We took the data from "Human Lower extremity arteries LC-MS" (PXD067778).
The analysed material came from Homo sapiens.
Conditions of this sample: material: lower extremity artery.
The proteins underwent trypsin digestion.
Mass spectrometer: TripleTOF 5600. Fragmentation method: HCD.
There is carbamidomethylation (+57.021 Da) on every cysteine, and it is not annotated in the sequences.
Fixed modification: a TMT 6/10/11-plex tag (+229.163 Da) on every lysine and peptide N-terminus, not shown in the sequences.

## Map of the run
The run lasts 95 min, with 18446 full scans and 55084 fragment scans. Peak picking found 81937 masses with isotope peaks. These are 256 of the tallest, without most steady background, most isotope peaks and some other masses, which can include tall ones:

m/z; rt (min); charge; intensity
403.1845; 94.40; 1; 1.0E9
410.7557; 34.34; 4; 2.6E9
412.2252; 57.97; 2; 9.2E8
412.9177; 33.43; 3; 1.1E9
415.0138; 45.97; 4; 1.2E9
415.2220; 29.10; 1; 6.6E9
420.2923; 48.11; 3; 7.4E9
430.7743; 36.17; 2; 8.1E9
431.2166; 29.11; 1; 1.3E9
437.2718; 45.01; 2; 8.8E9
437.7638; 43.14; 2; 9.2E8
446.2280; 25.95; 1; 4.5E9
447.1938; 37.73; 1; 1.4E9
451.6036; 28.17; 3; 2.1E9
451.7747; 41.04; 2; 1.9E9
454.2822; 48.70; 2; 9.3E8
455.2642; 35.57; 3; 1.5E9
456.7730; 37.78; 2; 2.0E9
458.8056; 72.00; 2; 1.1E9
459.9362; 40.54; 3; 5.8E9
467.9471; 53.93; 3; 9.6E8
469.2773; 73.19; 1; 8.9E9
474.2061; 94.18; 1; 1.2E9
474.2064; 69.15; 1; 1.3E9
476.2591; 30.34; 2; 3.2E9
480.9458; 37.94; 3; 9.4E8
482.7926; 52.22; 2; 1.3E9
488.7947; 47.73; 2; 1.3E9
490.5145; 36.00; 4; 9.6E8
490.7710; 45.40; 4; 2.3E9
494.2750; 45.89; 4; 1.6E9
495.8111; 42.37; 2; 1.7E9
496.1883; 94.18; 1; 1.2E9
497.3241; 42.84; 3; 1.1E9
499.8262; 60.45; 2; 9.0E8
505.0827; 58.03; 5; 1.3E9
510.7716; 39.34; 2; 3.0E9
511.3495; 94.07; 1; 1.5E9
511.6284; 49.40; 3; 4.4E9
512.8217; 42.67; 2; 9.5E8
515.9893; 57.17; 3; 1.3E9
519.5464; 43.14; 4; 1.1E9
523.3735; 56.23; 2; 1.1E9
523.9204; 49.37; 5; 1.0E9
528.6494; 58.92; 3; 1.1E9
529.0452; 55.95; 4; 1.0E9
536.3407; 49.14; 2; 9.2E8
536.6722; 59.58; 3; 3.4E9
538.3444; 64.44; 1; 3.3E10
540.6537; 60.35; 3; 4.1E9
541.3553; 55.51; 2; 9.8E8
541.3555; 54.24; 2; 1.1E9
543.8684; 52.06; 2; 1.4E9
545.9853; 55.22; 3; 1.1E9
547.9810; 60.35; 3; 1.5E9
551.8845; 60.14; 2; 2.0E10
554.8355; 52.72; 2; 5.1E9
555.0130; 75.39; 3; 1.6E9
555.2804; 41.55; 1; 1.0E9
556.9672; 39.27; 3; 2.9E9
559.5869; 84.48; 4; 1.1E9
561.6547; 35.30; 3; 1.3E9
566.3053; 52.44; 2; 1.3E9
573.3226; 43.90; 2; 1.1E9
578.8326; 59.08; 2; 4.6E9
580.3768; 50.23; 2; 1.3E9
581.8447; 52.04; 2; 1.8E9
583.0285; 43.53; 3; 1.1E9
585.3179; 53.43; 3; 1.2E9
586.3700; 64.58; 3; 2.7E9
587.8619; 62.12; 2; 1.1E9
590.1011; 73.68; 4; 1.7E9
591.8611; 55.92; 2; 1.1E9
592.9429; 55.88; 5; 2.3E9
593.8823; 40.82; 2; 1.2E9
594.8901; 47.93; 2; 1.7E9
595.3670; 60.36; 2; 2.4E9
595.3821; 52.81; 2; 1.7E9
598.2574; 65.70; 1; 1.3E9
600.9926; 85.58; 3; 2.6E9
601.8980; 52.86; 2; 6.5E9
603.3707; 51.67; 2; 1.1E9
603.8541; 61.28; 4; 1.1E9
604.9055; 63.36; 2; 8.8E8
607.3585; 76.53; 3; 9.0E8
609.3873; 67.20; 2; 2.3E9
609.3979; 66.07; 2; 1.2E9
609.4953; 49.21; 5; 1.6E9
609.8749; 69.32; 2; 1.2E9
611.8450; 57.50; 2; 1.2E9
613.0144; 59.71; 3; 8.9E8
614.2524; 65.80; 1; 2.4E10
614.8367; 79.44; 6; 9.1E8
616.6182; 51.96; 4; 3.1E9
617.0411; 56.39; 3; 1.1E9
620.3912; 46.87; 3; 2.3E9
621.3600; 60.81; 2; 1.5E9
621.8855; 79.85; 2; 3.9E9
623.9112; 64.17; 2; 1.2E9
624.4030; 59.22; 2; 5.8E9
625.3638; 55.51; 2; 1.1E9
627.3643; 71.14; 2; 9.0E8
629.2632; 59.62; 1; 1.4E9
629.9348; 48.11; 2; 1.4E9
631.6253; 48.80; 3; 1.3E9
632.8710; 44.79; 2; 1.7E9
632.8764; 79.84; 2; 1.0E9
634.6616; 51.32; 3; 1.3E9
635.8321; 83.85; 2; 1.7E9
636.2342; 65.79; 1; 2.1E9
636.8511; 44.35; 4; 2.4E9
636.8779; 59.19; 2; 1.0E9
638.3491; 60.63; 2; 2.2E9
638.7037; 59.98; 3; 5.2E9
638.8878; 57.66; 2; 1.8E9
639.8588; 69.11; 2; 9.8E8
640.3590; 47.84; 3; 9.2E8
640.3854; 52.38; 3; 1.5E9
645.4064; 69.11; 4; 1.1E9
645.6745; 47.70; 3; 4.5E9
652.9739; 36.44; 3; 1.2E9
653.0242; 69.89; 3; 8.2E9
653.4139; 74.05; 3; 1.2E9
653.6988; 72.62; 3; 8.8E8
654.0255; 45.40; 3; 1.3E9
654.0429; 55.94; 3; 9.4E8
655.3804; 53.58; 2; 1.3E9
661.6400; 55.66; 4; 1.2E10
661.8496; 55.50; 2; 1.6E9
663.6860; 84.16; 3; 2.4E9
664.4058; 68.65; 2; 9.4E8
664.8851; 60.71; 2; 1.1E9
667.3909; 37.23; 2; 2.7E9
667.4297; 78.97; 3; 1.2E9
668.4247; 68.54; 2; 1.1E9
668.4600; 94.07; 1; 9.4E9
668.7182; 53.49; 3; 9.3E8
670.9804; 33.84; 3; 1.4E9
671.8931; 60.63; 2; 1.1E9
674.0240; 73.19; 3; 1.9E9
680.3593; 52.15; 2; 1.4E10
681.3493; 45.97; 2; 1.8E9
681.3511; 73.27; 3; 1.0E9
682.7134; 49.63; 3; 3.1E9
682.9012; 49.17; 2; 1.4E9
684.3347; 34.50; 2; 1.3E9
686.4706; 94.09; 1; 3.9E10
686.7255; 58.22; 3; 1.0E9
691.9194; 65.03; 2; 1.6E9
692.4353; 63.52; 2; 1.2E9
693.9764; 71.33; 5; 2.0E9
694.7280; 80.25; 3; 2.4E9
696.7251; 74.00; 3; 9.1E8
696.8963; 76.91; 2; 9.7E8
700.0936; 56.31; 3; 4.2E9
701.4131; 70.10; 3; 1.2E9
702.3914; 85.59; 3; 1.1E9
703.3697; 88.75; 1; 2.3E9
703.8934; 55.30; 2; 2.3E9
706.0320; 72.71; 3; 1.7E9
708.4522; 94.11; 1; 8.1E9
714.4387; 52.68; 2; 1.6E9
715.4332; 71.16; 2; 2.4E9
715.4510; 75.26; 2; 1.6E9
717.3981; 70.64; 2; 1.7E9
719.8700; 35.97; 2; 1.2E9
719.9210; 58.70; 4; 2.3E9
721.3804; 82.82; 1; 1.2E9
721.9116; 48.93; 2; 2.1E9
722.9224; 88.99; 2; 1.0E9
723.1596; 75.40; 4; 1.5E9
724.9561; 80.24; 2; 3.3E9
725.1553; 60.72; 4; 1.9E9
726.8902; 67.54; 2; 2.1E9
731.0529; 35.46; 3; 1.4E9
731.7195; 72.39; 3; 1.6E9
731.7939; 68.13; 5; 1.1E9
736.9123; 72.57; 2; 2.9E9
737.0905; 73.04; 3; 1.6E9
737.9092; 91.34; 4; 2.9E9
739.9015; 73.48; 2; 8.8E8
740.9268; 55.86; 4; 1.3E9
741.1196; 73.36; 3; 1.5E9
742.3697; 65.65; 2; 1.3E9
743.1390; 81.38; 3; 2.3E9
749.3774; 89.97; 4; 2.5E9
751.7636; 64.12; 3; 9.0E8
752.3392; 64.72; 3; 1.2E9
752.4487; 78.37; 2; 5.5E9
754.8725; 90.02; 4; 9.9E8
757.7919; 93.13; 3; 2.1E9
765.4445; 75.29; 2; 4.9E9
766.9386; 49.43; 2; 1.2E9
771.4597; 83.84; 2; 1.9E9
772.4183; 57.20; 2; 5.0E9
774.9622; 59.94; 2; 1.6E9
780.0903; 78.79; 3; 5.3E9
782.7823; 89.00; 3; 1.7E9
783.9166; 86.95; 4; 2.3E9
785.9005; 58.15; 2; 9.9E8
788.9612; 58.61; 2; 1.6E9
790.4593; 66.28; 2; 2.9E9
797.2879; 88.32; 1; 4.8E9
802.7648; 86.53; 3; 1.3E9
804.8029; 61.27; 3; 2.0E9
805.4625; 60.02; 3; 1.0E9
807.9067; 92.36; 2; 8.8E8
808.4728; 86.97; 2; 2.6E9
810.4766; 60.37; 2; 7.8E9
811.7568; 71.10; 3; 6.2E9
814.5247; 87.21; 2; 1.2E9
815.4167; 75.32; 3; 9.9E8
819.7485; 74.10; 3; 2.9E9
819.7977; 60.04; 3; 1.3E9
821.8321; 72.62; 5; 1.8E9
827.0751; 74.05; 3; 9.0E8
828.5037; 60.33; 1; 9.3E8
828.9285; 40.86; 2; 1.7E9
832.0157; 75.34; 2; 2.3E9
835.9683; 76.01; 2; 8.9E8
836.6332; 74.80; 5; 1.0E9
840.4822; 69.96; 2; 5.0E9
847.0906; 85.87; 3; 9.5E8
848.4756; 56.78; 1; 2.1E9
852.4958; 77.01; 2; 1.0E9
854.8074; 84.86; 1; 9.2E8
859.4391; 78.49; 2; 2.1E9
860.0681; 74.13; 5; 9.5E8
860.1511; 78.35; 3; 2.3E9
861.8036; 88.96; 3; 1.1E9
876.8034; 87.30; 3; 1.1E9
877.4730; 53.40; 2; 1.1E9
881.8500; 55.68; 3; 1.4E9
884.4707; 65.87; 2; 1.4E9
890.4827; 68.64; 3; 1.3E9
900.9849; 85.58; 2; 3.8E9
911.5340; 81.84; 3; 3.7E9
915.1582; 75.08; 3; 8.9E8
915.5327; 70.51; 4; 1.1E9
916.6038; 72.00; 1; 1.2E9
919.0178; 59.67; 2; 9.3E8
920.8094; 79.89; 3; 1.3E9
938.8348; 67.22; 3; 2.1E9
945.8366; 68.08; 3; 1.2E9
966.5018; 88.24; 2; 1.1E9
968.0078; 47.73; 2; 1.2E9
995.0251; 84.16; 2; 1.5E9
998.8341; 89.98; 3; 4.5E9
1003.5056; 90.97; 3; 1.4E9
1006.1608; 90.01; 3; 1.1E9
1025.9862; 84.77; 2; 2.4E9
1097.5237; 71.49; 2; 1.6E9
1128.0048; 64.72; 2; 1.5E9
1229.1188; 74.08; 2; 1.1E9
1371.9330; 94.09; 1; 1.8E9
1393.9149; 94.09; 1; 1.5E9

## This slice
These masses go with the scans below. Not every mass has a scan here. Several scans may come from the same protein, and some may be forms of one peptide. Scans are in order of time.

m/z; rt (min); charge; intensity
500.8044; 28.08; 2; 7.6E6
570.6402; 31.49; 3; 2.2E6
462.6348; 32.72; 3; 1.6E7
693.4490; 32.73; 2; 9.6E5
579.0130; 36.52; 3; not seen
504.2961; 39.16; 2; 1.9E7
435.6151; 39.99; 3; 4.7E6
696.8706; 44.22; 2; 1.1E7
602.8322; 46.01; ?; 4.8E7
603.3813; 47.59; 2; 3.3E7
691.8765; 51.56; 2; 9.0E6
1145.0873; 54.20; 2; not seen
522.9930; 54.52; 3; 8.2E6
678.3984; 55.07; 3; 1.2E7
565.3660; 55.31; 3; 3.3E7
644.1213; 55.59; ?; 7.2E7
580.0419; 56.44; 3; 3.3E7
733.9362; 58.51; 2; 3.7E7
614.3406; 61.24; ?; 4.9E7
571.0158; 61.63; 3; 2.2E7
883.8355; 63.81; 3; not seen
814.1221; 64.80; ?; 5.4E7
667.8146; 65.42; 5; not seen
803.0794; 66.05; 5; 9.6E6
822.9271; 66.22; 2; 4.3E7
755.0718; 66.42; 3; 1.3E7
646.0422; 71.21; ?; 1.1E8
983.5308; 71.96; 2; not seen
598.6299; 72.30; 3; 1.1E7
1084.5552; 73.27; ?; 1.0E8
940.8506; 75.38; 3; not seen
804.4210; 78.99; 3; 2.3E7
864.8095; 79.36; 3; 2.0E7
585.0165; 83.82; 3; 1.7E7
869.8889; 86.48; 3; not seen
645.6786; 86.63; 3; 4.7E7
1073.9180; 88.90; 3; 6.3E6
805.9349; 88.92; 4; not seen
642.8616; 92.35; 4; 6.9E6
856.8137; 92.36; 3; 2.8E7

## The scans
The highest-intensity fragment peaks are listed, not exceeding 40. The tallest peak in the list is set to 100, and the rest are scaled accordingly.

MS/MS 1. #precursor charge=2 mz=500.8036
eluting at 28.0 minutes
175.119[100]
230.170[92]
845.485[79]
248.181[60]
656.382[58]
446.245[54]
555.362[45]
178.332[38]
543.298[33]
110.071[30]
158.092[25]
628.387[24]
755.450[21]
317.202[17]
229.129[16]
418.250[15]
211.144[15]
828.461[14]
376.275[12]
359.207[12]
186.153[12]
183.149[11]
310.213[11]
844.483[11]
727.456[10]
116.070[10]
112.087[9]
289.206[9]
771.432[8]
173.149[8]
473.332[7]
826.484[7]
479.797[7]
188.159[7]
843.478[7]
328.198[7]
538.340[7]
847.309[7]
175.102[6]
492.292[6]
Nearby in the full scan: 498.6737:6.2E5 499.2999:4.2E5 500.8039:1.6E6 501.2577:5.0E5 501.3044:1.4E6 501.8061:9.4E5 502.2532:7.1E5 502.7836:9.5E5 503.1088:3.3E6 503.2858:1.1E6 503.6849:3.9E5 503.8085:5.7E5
What each peak is: 175.119: y1; 555.362: y5; 317.202: b1; 446.245: b2; 543.298: b3; 656.382: b4; 755.450: b5; 826.484: b6; 158.092: y1-NH3; 229.129: y2-NH3; 328.198: y3-NH3; 538.340: y5-NH3; 289.206: a1; 418.250: a2; 628.387: a4; 727.456: a5; 492.292: precursor-NH3 2+; 183.149: internal PI-CO; 211.144: internal PI; 310.213: internal PIV; 112.087: immonium R-NH3; 230.170: intact tag
Possible identities:
* SEPIVAR, 85%
From: Titin (TTN, Q8WZ42)

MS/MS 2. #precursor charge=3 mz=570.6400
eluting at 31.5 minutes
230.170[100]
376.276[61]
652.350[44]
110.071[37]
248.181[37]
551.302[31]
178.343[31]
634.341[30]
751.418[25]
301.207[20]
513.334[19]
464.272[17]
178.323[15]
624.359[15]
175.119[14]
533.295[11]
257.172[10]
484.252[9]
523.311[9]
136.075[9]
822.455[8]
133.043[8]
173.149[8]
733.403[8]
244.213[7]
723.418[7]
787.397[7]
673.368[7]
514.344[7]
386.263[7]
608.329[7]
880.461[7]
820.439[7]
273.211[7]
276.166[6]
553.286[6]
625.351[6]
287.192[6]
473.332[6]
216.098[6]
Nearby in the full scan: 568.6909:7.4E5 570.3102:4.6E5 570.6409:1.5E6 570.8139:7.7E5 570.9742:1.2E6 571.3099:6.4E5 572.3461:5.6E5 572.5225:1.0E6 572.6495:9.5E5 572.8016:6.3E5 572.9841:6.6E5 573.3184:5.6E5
What each peak is: 376.276: y1; 513.334: y2; 257.172: y2 2+; 673.368: y3; 301.207: b1; 464.272: b2; 551.302: b3; 652.350: b4; 751.418: b5; 822.455: b6; 533.295: b3-H2O; 634.341: b4-H2O; 733.403: b5-H2O; 273.211: a1; 523.311: a3; 624.359: a4; 216.098: internal TN; 110.071: immonium H; 133.043: immonium C(cam); 136.075: immonium Y; 230.170: intact tag
Possible identities:
* AYSTVATNCHK, 99%
From: Titin (TTN, Q8WZ42)

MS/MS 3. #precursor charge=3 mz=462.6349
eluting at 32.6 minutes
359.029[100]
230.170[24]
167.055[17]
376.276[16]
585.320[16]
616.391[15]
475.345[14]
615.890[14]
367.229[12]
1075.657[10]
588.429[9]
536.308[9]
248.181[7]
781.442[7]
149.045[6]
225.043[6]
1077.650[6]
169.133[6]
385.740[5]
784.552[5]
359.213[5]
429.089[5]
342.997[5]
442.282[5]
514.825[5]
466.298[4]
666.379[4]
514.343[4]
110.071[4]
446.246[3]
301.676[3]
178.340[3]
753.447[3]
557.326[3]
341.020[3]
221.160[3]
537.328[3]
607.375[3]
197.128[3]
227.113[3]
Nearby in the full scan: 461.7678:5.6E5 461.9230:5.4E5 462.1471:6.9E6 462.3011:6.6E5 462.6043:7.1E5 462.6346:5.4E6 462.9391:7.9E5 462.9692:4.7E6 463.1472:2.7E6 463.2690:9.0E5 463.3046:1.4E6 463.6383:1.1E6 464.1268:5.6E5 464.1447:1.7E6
What each peak is: 376.276: y1; 475.345: y2; 588.429: y3; 784.552: y5; 514.343: y7 2+; 359.213: b1; 446.246: b2; 301.676: b3 2+; 585.320: b3-NH3; 781.442: b5-NH3; 230.170: intact tag
Possible identities:
* ESRPVIVK, 99%
From: Titin (TTN, Q8WZ42)

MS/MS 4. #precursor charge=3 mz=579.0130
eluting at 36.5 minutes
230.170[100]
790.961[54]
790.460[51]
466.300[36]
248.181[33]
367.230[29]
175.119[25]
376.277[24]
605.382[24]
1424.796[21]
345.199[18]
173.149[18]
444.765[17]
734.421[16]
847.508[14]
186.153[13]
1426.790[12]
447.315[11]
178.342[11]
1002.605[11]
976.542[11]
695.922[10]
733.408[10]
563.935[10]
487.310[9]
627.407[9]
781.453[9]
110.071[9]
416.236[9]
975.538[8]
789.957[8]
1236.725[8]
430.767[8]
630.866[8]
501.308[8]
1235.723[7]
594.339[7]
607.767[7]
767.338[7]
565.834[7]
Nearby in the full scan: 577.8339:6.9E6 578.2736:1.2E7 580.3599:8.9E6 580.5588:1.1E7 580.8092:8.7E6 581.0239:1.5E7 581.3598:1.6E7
What each peak is: 376.277: y1; 447.315: y2; 605.382: y4; 734.421: y5; 847.508: y6; 976.542: y7; 695.922: y9 2+; 345.199: b1; 444.765: b4 2+; 501.308: b5 2+; 565.834: b6 2+; 594.339: b7 2+; 230.170: intact tag
Possible identities:
* DGKELEGTAK, 99%
From: Titin (TTN, Q8WZ42)

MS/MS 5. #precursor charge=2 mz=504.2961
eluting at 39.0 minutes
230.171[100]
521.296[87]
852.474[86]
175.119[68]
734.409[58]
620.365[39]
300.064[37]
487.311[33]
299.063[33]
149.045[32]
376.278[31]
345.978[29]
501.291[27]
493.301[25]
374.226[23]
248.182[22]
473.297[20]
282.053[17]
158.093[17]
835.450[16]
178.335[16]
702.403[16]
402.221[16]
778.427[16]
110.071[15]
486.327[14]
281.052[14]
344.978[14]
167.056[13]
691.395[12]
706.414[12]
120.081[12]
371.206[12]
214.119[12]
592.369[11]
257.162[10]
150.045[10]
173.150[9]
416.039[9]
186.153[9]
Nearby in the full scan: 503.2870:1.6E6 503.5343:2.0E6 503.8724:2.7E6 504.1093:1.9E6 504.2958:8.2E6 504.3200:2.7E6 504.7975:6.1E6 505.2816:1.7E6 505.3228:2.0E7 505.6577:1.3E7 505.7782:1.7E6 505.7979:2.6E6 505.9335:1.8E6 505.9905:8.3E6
What each peak is: 175.119: y1; 691.395: y6; 374.226: b2; 521.296: b3; 620.365: b4; 734.409: b5; 158.093: y1-NH3; 257.162: y2-NH3; 371.206: y3-NH3; 493.301: a3; 592.369: a4; 706.414: a5; 120.081: immonium F; 230.171: intact tag
Possible identities:
* SGFVNVR, 99%
From: Titin (TTN, Q8WZ42)

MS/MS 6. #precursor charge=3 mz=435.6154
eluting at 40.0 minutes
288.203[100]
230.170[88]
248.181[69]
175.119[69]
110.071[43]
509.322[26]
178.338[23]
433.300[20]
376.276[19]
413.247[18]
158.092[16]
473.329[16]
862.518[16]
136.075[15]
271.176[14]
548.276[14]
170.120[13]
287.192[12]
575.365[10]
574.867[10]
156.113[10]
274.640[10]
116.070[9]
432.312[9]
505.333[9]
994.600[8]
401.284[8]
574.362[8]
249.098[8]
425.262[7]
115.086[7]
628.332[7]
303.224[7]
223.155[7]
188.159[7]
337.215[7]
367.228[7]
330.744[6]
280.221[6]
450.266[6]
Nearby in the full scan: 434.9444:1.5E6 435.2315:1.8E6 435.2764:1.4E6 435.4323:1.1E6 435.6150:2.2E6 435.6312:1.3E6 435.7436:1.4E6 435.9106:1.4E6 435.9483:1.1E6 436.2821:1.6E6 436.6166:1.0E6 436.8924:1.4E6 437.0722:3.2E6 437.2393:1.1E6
What each peak is: 175.119: y1; 288.203: y2; 401.284: b3 2+; 509.322: b5 2+; 158.092: y1-NH3; 271.176: y2-NH3; 230.170: intact tag
Possible identities:
* KTLTDLR, 90%
From: Titin (TTN, Q8WZ42) (or a close relative)

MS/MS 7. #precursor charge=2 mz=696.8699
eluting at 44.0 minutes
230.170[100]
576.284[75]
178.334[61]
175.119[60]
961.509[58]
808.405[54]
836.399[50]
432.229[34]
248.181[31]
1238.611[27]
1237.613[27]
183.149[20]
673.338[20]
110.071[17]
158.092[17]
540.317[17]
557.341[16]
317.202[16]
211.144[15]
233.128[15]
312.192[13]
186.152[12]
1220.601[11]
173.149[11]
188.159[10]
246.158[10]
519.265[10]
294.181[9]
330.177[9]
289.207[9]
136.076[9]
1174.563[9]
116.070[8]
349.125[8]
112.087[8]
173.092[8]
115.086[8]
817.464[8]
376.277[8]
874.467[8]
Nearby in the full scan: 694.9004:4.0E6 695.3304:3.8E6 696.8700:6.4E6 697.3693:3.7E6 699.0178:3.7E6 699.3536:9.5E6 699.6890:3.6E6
What each peak is: 175.119: y1; 246.158: y2; 557.341: y5; 817.464: y7; 874.467: y8; 961.509: y9; 317.202: b1; 432.229: b2; 519.265: b3; 576.284: b4; 673.338: b5; 836.399: b6; 158.092: y1-NH3; 330.177: y3-NH3; 540.317: y5-NH3; 289.207: a1; 808.405: a6; 173.092: internal TA; 183.149: internal PL-CO; 211.144: internal PL; 294.181: internal PLT-H2O; 312.192: internal PLT; 112.087: immonium R-NH3; 136.076: immonium Y; 230.170: intact tag
Possible identities:
* SDSGPYPLTAR, 99%
From: Titin (TTN, Q8WZ42)

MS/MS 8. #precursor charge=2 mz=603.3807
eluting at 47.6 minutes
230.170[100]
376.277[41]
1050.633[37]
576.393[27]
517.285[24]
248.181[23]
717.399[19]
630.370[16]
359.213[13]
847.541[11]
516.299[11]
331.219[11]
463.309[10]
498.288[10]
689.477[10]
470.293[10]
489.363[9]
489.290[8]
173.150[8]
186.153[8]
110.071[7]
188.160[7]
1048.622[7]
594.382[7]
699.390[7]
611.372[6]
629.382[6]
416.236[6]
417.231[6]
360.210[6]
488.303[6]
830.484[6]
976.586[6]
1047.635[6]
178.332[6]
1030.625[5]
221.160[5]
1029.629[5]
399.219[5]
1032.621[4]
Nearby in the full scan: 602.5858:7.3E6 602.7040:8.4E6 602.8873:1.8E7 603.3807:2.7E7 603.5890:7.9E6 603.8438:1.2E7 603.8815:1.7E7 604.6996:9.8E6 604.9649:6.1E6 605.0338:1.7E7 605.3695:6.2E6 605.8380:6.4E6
What each peak is: 376.277: y1; 489.363: y2; 576.393: y3; 689.477: y4; 847.541: y6; 359.213: b1; 416.236: b2; 517.285: b3; 630.370: b4; 717.399: b5; 830.484: b6; 699.390: b5-H2O; 331.219: a1; 489.290: a3; 230.170: intact tag
Possible identities:
* EGTISIK, 99%
From: Titin (TTN, Q8WZ42)

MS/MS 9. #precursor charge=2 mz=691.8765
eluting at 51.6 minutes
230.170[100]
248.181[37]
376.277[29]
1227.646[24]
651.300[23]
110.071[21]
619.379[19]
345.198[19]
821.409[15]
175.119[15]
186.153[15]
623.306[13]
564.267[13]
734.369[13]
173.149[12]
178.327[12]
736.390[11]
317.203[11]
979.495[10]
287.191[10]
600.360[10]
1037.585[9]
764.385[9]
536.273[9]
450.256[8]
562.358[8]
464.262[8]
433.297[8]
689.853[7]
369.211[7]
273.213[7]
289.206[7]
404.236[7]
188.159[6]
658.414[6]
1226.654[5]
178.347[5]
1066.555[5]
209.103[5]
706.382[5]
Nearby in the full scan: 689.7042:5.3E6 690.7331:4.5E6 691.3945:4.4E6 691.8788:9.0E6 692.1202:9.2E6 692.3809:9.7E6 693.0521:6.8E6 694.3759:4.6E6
What each peak is: 376.277: y1; 562.358: y2; 619.379: y3; 1066.555: y7; 317.203: b1; 404.236: b2; 564.267: b3; 651.300: b4; 764.385: b5; 821.409: b6; 289.206: a1; 536.273: a3; 623.306: a4; 736.390: a5; 230.170: intact tag
Possible identities:
* SSCSIGWK, 99%
From: Titin (TTN, Q8WZ42)

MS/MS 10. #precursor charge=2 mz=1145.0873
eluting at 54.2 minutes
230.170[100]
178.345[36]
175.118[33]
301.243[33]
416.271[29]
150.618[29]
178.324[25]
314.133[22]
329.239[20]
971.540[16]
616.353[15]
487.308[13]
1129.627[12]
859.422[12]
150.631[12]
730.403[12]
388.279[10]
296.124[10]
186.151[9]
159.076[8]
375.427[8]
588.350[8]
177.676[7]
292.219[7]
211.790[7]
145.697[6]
What each peak is: 175.118: y1; 971.540: y9; 1129.627: y11; 329.239: b1; 416.271: b2; 487.308: b3; 616.353: b4; 730.403: b5; 859.422: b6; 301.243: a1; 388.279: a2; 159.076: internal SA; 296.124: internal PSE-H2O; 314.133: internal PSE; 230.170: intact tag
Possible identities:
* VSAENENGEGTPSEITVVAR isolated at M+1, 90%
From: Titin (TTN, Q8WZ42)

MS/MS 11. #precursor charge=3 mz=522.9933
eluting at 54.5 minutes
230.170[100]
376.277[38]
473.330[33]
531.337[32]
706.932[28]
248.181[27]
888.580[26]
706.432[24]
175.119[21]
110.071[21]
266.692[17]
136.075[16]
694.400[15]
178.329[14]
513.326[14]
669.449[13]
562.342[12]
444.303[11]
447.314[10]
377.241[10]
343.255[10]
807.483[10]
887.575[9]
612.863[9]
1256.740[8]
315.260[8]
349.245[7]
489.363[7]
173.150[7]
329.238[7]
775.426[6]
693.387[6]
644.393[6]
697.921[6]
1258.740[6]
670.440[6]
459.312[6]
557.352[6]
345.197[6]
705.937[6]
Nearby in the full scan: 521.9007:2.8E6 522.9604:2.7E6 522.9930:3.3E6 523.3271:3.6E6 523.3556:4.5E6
What each peak is: 175.119: y1; 266.692: y2 2+; 562.342: y7 2+; 612.863: y8 2+; 343.255: b1; 444.303: b2; 531.337: b3; 694.400: b4; 807.483: b5; 644.393: y3-NH3; 513.326: b3-H2O; 315.260: a1; 136.075: immonium Y; 230.170: intact tag
Possible identities:
* ITSYIVEKR, 99%
From: Titin (TTN, Q8WZ42)

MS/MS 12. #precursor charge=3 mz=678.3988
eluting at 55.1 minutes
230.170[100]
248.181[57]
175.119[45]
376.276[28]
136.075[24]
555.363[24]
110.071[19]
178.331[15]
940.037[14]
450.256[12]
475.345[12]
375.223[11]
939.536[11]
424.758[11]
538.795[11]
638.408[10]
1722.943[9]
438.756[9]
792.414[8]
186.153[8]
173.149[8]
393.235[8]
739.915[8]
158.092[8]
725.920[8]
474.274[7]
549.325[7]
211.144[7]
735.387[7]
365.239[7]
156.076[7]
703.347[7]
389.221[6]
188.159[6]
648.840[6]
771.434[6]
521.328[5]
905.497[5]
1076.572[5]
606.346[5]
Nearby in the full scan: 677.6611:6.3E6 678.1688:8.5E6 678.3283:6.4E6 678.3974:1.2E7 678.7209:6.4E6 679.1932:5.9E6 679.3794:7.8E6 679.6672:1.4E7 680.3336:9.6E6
What each peak is: 175.119: y1; 555.363: y5; 771.434: y7; 393.235: b1; 450.256: b2; 549.325: b3; 606.346: b4; 735.387: b5; 792.414: b6; 905.497: b7; 739.915: b10 2+; 158.092: y1-NH3; 365.239: a1; 521.328: a3; 136.075: immonium Y; 230.170: intact tag
Possible identities:
* YGVGEGLKSEPIVAR, 99%
From: Titin (TTN, Q8WZ42)

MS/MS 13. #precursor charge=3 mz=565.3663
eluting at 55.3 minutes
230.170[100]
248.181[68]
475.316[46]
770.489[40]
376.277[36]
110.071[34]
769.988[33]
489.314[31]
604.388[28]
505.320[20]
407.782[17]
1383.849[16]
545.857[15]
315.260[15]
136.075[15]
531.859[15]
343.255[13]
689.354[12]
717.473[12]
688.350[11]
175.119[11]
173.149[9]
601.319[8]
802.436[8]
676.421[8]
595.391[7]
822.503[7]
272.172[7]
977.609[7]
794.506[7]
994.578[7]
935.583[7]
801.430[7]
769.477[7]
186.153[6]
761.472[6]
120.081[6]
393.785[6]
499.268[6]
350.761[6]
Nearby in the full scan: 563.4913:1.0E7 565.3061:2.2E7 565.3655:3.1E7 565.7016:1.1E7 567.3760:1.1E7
What each peak is: 376.277: y1; 505.320: y2; 604.388: y3; 717.473: y4; 994.578: y6; 676.421: y7 2+; 343.255: b1; 350.761: b2 2+; 407.782: b3 2+; 489.314: b4 2+; 545.857: b5 2+; 595.391: b6 2+; 315.260: a1; 136.075: immonium Y; 230.170: intact tag
Possible identities:
* IKNYIVEK, 99%
From: Titin (TTN, Q8WZ42)

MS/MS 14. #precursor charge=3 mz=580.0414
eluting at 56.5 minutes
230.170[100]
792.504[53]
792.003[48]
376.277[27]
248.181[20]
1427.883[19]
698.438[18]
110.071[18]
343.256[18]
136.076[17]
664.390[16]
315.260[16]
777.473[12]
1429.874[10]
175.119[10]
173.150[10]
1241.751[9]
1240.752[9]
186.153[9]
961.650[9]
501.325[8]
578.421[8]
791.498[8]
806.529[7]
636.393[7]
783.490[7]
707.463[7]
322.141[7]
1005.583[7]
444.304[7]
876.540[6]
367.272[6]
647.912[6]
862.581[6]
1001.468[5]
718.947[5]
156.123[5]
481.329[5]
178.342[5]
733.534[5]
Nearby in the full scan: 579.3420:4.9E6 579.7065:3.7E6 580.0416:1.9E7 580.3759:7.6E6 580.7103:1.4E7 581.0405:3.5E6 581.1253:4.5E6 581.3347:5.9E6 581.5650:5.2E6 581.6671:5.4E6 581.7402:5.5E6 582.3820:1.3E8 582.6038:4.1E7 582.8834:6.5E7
What each peak is: 376.277: y1; 733.534: y2; 367.272: y2 2+; 862.581: y3; 961.650: y4; 481.329: y4 2+; 647.912: y7 2+; 698.438: y8 2+; 343.256: b1; 444.304: b2; 501.325: b3; 664.390: b4; 777.473: b5; 876.540: b6; 1005.583: b7; 315.260: a1; 636.393: a4; 322.141: internal TGY; 136.076: immonium Y; 230.170: intact tag
Possible identities:
* ITGYIVEKK, 99%
From: Titin (TTN, Q8WZ42)

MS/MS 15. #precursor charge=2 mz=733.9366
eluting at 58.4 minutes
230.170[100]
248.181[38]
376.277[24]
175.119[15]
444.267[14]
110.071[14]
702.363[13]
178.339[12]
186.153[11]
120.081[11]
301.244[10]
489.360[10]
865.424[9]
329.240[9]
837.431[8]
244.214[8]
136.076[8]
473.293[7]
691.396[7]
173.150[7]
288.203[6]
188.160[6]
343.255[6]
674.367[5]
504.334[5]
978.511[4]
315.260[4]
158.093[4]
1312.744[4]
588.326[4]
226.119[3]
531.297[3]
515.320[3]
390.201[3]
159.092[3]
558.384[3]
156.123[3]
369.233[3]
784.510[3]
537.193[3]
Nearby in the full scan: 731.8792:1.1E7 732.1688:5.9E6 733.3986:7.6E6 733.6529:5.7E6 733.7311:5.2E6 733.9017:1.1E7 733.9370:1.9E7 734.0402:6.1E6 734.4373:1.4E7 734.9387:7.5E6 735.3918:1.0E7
What each peak is: 376.277: y1; 489.360: y2; 329.240: b1; 444.267: b2; 531.297: b3; 588.326: b4; 702.363: b5; 865.424: b6; 978.511: b7; 301.244: a1; 674.367: a5; 837.431: a6; 136.076: immonium Y; 230.170: intact tag
Possible identities:
* VDSGNYILK, 99%
From: Titin (TTN, Q8WZ42)

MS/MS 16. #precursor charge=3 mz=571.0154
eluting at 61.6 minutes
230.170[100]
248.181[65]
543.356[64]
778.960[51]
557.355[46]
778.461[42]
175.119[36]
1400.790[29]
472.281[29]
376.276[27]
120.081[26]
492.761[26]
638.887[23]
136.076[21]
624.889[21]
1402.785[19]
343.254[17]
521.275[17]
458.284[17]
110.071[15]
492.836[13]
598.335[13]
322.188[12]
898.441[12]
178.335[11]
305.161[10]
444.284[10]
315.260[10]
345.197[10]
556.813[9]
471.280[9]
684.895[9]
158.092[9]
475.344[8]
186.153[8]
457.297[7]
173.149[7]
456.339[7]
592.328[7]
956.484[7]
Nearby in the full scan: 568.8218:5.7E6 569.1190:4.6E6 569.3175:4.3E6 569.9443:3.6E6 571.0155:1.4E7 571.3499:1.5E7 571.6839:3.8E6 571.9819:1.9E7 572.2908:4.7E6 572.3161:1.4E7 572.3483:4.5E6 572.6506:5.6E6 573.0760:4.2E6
What each peak is: 175.119: y1; 322.188: y2; 598.335: y4; 898.441: y7; 684.895: y9 2+; 343.254: b1; 456.339: b2; 492.836: b5 2+; 557.355: b6 2+; 638.887: b7 2+; 158.092: y1-NH3; 305.161: y2-NH3; 315.260: a1; 120.081: immonium F; 136.076: immonium Y; 230.170: intact tag
Possible identities:
* LLKGNEYIFR, 50%
* IIKGNEYIFR, 50%
These differ only by I and L, which have the same mass.
From: Titin (TTN, Q8WZ42)

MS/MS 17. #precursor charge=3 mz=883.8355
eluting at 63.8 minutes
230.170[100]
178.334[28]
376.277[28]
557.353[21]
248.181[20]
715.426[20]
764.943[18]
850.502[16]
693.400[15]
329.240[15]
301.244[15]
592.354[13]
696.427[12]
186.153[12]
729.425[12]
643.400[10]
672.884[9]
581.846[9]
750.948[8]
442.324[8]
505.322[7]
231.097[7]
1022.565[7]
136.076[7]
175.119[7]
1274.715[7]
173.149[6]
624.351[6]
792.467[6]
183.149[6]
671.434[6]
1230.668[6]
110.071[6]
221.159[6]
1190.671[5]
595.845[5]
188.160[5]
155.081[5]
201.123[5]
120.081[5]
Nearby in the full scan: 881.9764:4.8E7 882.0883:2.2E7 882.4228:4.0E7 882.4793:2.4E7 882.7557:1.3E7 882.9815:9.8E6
What each peak is: 376.277: y1; 505.322: y2; 592.354: y3; 693.400: y4; 792.467: y5; 1022.565: y7; 329.240: b1; 442.324: b2; 557.353: b3; 1190.671: b9; 595.845: b9 2+; 624.351: b10 2+; 672.884: b11 2+; 729.425: b12 2+; 764.943: b13 2+; 696.427: b4-NH3; 850.502: b6-NH3; 1230.668: b10-NH3; 301.244: a1; 155.081: internal PG; 201.123: internal VT; 231.097: internal TE; 230.170: intact tag
Possible identities:
* VLDRPGPPEGPLAVTEVTSEK, 99%
From: Titin (TTN, Q8WZ42)

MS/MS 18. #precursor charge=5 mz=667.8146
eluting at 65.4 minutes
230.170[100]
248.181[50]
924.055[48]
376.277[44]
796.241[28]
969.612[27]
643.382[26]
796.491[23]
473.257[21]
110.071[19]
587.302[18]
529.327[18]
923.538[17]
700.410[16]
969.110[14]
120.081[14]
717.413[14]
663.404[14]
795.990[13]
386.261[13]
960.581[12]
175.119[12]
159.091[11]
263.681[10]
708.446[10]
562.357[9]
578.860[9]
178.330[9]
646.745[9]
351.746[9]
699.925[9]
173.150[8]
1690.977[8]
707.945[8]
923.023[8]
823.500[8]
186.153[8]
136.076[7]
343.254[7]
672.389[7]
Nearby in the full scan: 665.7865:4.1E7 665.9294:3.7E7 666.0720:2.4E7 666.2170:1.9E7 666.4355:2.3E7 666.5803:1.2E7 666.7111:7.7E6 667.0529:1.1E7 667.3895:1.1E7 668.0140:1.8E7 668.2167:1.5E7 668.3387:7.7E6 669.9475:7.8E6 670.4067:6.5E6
What each peak is: 376.277: y1; 562.357: y2; 663.404: y3; 960.581: y6; 707.945: y8 2+; 969.110: y13 2+; 473.257: b3; 587.302: b4; 529.327: b6 2+; 578.860: b7 2+; 643.382: b8 2+; 699.925: b9 2+; 159.091: immonium W; 230.170: intact tag; 708.446: y8 2+ 13C; 969.612: y13 2+ 13C
Possible identities:
* AGDNIKVEIPVLGRPKPTVTWK, 99%
From: Titin (TTN, Q8WZ42)

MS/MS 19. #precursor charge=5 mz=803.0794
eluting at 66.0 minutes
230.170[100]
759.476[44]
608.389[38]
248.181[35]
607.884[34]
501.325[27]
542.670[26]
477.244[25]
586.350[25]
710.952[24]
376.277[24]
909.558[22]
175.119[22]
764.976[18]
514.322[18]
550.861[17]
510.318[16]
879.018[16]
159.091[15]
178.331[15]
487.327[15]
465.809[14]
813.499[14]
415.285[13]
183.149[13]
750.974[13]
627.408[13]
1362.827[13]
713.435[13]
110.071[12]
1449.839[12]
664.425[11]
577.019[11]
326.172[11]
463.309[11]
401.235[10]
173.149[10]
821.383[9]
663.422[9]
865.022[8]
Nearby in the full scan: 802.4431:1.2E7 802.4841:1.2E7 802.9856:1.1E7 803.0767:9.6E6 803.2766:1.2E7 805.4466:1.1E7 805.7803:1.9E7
What each peak is: 175.119: y1; 713.435: y6; 909.558: y8; 710.952: y11 2+; 759.476: y12 2+; 764.976: b8 2+; 510.318: b8 3+; 813.499: b9 2+; 542.670: b9 3+; 879.018: b10 2+; 586.350: b10 3+; 865.022: y14-NH3 2+; 326.172: internal LDP; 230.170: intact tag
Possible identities:
* SKPSKPSEPMLALDPIDPPGKPVPLNITR, 90%
From: Titin (TTN, Q8WZ42)

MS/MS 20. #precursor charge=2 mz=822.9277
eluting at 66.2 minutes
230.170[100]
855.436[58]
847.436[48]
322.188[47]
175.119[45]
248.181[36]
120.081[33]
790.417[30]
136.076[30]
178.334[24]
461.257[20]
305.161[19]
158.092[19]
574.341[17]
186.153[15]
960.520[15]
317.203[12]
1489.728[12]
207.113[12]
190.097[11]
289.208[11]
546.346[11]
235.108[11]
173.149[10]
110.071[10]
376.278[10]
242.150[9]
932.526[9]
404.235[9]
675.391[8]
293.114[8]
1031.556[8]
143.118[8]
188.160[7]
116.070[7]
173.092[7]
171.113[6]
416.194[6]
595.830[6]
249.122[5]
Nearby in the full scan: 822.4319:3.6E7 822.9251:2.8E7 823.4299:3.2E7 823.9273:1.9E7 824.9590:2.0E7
What each peak is: 175.119: y1; 322.188: y2; 855.436: y7; 317.203: b1; 404.235: b2; 461.257: b3; 574.341: b4; 675.391: b5; 790.417: b6; 847.436: b7; 960.520: b8; 1031.556: b9; 158.092: y1-NH3; 305.161: y2-NH3; 289.208: a1; 546.346: a4; 932.526: a8; 143.118: internal GL-CO; 171.113: internal GL; 207.113: internal AY-CO; 235.108: internal AY; 242.150: internal GIA; 293.114: internal YE; 120.081: immonium F; 136.076: immonium Y; 230.170: intact tag
Possible identities:
* SSGLTDGIAYEFR, 99%
From: Titin (TTN, Q8WZ42)

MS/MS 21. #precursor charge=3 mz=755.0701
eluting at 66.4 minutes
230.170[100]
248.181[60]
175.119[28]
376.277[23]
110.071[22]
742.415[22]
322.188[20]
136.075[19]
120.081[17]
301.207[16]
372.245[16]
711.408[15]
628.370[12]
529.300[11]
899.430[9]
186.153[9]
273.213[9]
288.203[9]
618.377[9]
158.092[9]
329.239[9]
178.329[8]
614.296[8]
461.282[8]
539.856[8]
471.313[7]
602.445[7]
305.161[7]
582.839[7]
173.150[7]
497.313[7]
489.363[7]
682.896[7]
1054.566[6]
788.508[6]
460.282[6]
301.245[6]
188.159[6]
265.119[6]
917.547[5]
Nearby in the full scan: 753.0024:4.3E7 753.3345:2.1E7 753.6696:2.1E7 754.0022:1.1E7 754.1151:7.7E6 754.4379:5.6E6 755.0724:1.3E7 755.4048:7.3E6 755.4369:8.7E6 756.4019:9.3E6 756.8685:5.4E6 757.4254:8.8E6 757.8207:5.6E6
What each peak is: 175.119: y1; 322.188: y2; 614.296: y4; 899.430: y7; 497.313: b5 2+; 618.377: b7 2+; 682.896: b8 2+; 711.408: b9 2+; 158.092: y1-NH3; 305.161: y2-NH3; 120.081: immonium F; 136.075: immonium Y; 230.170: intact tag
Possible identities:
* FKTTGLEEGVEYEFR, 99%
From: Titin (TTN, Q8WZ42)

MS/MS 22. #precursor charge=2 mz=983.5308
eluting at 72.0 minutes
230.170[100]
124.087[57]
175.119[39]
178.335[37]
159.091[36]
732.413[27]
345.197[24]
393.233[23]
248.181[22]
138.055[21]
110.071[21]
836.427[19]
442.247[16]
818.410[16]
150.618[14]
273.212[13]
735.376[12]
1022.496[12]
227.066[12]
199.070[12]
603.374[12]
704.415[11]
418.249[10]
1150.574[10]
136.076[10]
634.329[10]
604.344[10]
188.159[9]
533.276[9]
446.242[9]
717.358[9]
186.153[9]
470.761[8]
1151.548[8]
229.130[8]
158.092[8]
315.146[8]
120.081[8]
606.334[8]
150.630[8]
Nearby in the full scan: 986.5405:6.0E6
What each peak is: 175.119: y1; 604.344: y6; 345.197: b1; 446.242: b2; 533.276: b3; 634.329: b4; 735.376: b5; 836.427: b6; 1022.496: b7; 1150.574: b8; 158.092: y1-NH3; 229.130: y2-NH3; 717.358: b5-H2O; 818.410: b6-H2O; 418.249: a2; 606.334: a4; 159.091: immonium W; 230.170: intact tag
Possible identities:
* DTSTTTWQIVSATVAR, 99%
From: Titin (TTN, Q8WZ42)

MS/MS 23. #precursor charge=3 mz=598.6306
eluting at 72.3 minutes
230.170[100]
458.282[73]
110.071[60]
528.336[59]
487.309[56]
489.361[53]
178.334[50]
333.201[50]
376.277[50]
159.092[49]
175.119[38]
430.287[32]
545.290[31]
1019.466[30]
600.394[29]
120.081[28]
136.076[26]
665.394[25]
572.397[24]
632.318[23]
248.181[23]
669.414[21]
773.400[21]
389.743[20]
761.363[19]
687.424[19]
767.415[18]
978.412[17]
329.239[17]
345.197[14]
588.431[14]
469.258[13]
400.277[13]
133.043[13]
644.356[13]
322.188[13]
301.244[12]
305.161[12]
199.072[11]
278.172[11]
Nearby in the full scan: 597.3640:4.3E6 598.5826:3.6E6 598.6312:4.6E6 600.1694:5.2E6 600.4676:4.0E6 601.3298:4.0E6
What each peak is: 175.119: y1; 322.188: y2; 469.258: y3; 632.318: y4; 761.363: y5; 978.412: y7; 329.239: b1; 430.287: b2; 487.309: b3; 600.394: b4; 687.424: b5; 305.161: y2-NH3; 669.414: b5-H2O; 301.244: a1; 572.397: a4; 120.081: immonium F; 133.043: immonium C(cam); 136.076: immonium Y; 230.170: intact tag
Possible identities:
* VTGLSEGCEYFFR, 99%
From: Titin (TTN, Q8WZ42)

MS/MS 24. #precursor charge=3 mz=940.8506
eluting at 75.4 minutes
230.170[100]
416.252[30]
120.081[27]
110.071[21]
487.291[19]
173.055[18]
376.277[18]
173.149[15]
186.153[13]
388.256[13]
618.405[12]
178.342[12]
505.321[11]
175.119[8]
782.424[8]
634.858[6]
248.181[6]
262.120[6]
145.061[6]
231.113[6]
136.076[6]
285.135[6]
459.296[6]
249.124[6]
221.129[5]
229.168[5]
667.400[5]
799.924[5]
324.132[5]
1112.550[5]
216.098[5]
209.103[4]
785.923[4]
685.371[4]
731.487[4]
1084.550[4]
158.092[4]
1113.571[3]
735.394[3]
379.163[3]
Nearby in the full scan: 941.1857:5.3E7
What each peak is: 376.277: y1; 505.321: y2; 618.405: y3; 731.487: y4; 416.252: b1; 487.291: b2; 634.858: b7 2+; 735.394: b10 2+; 799.924: b11 2+; 388.256: a1; 459.296: a2; 379.163: internal TNY; 667.400: internal PPKD; 685.371: internal PKDD; 782.424: internal PPKDD; 136.076: immonium Y; 230.170: intact tag
Possible identities:
* WAPPKDDGGSEITNYILEK, 99%
From: Titin (TTN, Q8WZ42)

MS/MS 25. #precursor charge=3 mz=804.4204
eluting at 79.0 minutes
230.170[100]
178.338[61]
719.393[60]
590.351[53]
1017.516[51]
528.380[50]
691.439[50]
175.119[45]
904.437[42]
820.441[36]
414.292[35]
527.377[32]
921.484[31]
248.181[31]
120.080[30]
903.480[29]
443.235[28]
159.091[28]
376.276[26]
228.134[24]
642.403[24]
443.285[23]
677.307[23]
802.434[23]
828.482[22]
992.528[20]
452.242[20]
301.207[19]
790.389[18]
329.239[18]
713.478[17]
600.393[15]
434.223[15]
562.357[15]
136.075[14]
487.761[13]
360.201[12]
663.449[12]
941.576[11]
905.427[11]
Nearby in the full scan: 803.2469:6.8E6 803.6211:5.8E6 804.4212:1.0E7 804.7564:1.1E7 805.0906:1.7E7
What each peak is: 175.119: y1; 434.223: y3; 677.307: y5; 790.389: y6; 904.437: y7; 1017.516: y8; 329.239: b1; 443.285: b2; 590.351: b3; 719.393: b4; 820.441: b5; 921.484: b6; 992.528: b7; 802.434: b5-H2O; 903.480: b6-H2O; 562.357: a3; 228.134: internal LN; 120.080: immonium F; 230.170: intact tag
Possible identities:
* VNFETTATSTILNINECVR, 99%
From: Titin (TTN, Q8WZ42)

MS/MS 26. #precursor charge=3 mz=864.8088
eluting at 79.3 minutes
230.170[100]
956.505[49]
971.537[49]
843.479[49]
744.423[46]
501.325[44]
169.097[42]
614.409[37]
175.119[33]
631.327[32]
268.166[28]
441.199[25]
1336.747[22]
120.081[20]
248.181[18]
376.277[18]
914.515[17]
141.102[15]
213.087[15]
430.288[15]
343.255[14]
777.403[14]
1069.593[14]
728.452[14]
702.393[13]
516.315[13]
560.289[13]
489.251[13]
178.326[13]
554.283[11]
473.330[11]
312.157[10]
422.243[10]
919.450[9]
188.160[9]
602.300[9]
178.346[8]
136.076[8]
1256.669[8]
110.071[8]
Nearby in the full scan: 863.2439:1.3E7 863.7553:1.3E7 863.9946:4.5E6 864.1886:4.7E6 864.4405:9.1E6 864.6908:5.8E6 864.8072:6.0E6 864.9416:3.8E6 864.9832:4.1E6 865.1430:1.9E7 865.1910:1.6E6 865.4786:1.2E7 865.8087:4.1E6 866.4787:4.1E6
What each peak is: 175.119: y1; 516.315: y4; 744.423: y6; 956.505: y8; 1069.593: y9; 1336.747: y12; 343.255: b1; 430.288: b2; 501.325: b3; 614.409: b4; 728.452: b5; 843.479: b6; 914.515: b7; 971.537: b8; 1256.669: b11; 473.330: a3; 141.102: internal PA-CO; 169.097: internal PA; 213.087: internal PD; 268.166: internal PAV; 312.157: internal PDV; 441.199: internal PDVE; 554.283: internal PDVEI; 230.170: intact tag
Possible identities:
* ISAINDAGVGEPAVIPDVEIVER, 99%
From: Titin (TTN, Q8WZ42)

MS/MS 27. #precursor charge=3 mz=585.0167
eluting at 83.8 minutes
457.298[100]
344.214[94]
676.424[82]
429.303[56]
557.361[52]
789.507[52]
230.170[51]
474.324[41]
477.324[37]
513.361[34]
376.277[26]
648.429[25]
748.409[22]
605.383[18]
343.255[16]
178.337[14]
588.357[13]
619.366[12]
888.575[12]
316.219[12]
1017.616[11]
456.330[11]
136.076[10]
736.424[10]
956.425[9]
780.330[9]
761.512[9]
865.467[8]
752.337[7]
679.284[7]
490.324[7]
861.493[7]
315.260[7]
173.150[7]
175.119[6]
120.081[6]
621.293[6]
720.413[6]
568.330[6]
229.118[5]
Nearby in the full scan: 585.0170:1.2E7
What each peak is: 376.277: y1; 477.324: y2; 605.383: y3; 736.424: y4; 865.467: y5; 343.255: b1; 513.361: b3; 676.424: b4; 789.507: b5; 888.575: b6; 1017.616: b7; 588.357: y3-NH3; 315.260: a1; 648.429: a4; 761.512: a5; 136.076: immonium Y; 230.170: intact tag
Possible identities:
* ILGYIVEMQTK, 99%
From: Titin (TTN, Q8WZ42)
Probably co-isolated: FLEELLTTQCDR [z=3] - 175.119: y1; 490.324: b2; 619.366: b3; 679.284: y5; 748.409: b4; 780.330: y6; 861.493: b5

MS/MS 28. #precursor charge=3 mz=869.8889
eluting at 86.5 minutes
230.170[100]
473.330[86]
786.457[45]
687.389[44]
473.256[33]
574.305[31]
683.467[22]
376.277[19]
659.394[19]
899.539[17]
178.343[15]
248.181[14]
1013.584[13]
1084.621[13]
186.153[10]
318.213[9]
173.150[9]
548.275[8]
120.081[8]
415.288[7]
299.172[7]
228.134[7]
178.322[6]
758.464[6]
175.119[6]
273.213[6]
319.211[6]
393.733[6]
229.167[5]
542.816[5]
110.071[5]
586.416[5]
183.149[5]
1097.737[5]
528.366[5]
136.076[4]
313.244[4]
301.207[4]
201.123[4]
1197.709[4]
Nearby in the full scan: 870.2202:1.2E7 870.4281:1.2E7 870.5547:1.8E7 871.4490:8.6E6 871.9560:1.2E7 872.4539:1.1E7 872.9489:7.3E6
What each peak is: 376.277: y1; 473.330: y2; 586.416: y3; 683.467: y4; 1097.737: y6; 301.207: b1; 473.256: b3; 574.305: b4; 687.389: b5; 786.457: b6; 899.539: b7; 1013.584: b8; 1084.621: b9; 1197.709: b10; 273.213: a1; 659.394: a5; 758.464: a6; 201.123: internal IS; 228.134: internal LN; 299.172: internal LNA; 415.288: internal GK; 230.170: intact tag
Possible identities:
* AGDTIVLNAISILGKPLPK, 99%
From: Titin (TTN, Q8WZ42)

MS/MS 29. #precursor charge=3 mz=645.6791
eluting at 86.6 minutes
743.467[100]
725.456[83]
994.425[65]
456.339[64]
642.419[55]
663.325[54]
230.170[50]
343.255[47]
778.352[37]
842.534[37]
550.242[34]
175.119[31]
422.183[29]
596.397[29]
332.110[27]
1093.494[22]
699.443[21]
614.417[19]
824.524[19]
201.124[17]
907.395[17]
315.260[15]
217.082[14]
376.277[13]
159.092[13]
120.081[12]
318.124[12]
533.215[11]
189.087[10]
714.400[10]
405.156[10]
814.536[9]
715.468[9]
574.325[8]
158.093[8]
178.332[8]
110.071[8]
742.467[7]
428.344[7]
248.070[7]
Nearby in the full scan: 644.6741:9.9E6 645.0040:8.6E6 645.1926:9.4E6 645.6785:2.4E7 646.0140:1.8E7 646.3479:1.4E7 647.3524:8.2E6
What each peak is: 175.119: y1; 422.183: y3; 550.242: y4; 663.325: y5; 778.352: y6; 907.395: y7; 994.425: y8; 1093.494: y9; 343.255: b1; 456.339: b2; 642.419: b3; 743.467: b4; 842.534: b5; 158.093: y1-NH3; 318.124: y2-NH3; 405.156: y3-NH3; 533.215: y4-NH3; 725.456: b4-H2O; 824.524: b5-H2O; 315.260: a1; 428.344: a2; 715.468: a4; 814.536: a5; 189.087: internal SE-CO; 201.124: internal TV; 217.082: internal SE; 248.070: internal SC; 332.110: internal SED; 159.092: immonium W; 230.170: intact tag
Possible identities:
* LLWTVVSEDIQSCR, 99%
From: Titin (TTN, Q8WZ42)

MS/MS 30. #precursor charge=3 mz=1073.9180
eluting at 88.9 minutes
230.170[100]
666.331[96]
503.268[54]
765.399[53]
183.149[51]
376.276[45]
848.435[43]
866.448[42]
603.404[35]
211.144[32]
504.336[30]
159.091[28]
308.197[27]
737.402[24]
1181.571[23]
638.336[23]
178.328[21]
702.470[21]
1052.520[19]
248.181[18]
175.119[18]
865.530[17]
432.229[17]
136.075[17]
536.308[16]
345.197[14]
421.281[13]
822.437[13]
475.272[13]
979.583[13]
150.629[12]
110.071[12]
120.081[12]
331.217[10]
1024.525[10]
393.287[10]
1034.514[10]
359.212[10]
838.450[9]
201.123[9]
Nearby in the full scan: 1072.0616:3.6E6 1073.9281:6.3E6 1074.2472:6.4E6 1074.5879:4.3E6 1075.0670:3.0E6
What each peak is: 376.276: y1; 504.336: y2; 603.404: y3; 702.470: y4; 865.530: y5; 979.583: y6; 345.197: b1; 432.229: b2; 503.268: b3; 666.331: b4; 765.399: b5; 866.448: b6; 1052.520: b7; 1181.571: b8; 848.435: b6-H2O; 1034.514: b7-H2O; 475.272: a3; 638.336: a4; 737.402: a5; 838.450: a6; 1024.525: a7; 183.149: internal PI-CO; 201.123: internal VT; 211.144: internal PI; 308.197: internal PPI; 421.281: internal PPII; 536.308: internal PPIID; 136.075: immonium Y; 159.091: immonium W; 230.170: intact tag
Possible identities:
* DSAYVTWEPPIIDGGSPIINYVVQK, 99%
From: Titin (TTN, Q8WZ42)

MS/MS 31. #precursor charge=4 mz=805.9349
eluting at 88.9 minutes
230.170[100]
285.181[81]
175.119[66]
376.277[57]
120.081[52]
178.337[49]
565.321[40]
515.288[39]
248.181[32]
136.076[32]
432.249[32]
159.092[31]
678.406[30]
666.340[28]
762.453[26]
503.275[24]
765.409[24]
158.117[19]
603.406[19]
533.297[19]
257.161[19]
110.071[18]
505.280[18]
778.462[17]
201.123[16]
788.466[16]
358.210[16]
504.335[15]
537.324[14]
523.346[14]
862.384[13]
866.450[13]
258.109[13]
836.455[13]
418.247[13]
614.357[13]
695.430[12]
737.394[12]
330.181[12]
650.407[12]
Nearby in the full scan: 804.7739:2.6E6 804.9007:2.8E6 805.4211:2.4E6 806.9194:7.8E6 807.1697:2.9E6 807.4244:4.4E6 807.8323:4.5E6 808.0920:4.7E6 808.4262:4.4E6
Against scan 30, the neutral mass is about 0.98 Da heavier. Recurring here: scan 30's b3, b4, b5, b6, y1, y2 and y3.
What each peak is: 376.277: y1; 504.335: y2; 603.406: y3; 503.275: b3; 666.340: b4; 765.409: b5; 866.450: b6; 136.076: immonium Y; 159.092: immonium W; 230.170: intact tag
Possible identities:
* DSAYVTWEPPIIDGGSPIIN[Deamidated]YVVQK, 75%
* DSAYVTWEPPIIDGGSPIINYVVQK isolated at M+1, 10%
Deamidation and a 13C precursor both add about 1 Da.
From: Titin (TTN, Q8WZ42)

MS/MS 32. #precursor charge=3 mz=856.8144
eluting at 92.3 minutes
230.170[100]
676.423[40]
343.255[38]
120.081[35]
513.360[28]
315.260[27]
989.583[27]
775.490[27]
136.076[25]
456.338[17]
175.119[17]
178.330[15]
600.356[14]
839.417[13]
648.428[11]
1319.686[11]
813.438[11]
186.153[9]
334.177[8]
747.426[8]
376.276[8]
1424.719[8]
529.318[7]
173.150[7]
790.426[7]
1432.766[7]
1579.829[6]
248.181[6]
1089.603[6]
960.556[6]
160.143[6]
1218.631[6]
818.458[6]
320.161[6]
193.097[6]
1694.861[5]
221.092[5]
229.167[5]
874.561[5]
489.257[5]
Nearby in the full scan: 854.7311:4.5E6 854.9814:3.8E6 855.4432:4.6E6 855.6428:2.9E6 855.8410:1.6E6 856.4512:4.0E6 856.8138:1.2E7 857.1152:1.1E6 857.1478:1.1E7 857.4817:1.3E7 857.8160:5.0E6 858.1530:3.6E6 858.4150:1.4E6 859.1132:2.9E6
What each peak is: 175.119: y1; 489.257: y3; 960.556: y5; 1089.603: y6; 1218.631: y7; 1319.686: y8; 1432.766: y9; 1579.829: y10; 790.426: y10 2+; 1694.861: y11; 343.255: b1; 456.338: b2; 513.360: b3; 676.423: b4; 775.490: b5; 874.561: b6; 989.583: b7; 839.417: y11-NH3 2+; 315.260: a1; 648.428: a4; 193.097: internal GY-CO; 221.092: internal GY; 320.161: internal GYV; 334.177: internal IGY; 120.081: immonium F; 136.076: immonium Y; 230.170: intact tag
Possible identities:
* IIGYVVDFLTEENKWQR, 99%
From: Titin (TTN, Q8WZ42)
Probably co-isolated: EVAAFAQFGSDLDAATQQLLSR [z=3] - 529.318: b3; 600.356: b4; 747.426: b5; 818.458: b6

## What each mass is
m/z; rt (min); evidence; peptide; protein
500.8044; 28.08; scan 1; SEPIVAR; TTN
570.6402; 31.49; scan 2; AYSTVATNCHK; TTN
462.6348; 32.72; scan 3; ESRPVIVK; TTN
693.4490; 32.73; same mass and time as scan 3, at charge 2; ESRPVIVK; TTN
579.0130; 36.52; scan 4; DGKELEGTAK; TTN
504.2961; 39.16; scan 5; SGFVNVR; TTN
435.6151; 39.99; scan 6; KTLTDLR; TTN (or a close relative)
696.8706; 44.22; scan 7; SDSGPYPLTAR; TTN
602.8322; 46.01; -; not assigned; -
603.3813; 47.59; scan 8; EGTISIK; TTN
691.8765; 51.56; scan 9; SSCSIGWK; TTN
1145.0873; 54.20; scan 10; VSAENENGEGTPSEITVVAR isolated at M+1; TTN
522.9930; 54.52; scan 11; ITSYIVEKR; TTN
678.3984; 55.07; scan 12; YGVGEGLKSEPIVAR; TTN
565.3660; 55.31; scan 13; IKNYIVEK; TTN
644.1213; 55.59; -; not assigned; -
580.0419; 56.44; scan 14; ITGYIVEKK; TTN
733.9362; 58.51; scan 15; VDSGNYILK; TTN
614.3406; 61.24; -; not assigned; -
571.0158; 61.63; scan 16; LLKGNEYIFR (I or L uncertain); TTN
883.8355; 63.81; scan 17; VLDRPGPPEGPLAVTEVTSEK; TTN
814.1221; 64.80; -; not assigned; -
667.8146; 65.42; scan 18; AGDNIKVEIPVLGRPKPTVTWK; TTN
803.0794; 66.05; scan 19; SKPSKPSEPMLALDPIDPPGKPVPLNITR; TTN
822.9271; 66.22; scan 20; SSGLTDGIAYEFR; TTN
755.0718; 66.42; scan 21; FKTTGLEEGVEYEFR; TTN
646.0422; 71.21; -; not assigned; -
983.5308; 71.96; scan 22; DTSTTTWQIVSATVAR; TTN
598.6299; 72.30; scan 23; VTGLSEGCEYFFR; TTN
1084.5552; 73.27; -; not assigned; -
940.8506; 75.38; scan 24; WAPPKDDGGSEITNYILEK; TTN
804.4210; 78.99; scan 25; VNFETTATSTILNINECVR; TTN
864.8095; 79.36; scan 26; ISAINDAGVGEPAVIPDVEIVER; TTN
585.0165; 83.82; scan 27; ILGYIVEMQTK; TTN
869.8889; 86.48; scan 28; AGDTIVLNAISILGKPLPK; TTN
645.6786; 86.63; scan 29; LLWTVVSEDIQSCR; TTN
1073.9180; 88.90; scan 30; DSAYVTWEPPIIDGGSPIINYVVQK; TTN
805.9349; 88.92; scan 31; DSAYVTWEPPIIDGGSPIIN[Deamidated]YVVQK (uncertain); TTN
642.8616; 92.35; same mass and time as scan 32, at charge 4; IIGYVVDFLTEENKWQR; TTN
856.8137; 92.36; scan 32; IIGYVVDFLTEENKWQR; TTN

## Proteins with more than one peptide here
- Scans 1, 2, 3, 4, 5, 6, 7, 8, 9, 10, 11, 12, 13, 14, 15, 16, 17, 18, 19, 20, 21, 22, 23, 24, 25, 26, 27, 28, 29, 30, 31 and 32: 31 peptides of Titin (TTN, Q8WZ42). These scans cover residues 20728-20752, 20825-20832, 20842-20858, 20882-20901, 20992-20998, 21024-21042, 21083-21097, 21319-21337, 21444-21457, 21675-21697, 21784-21790, 21855-21867, 21977-21984, 22006-22027, 22039-22068, 22247-22259, 22269-22297, 22315-22323, 22425-22434, 22478-22498, 22546-22555, 22634-22640, 22910-22917, 22924-22934, 23007-23017, 23209-23224, 23327-23341, 23397-23405 and 23536-23544 of its 34350 residues. 1 of the peptides could also come from a close relative.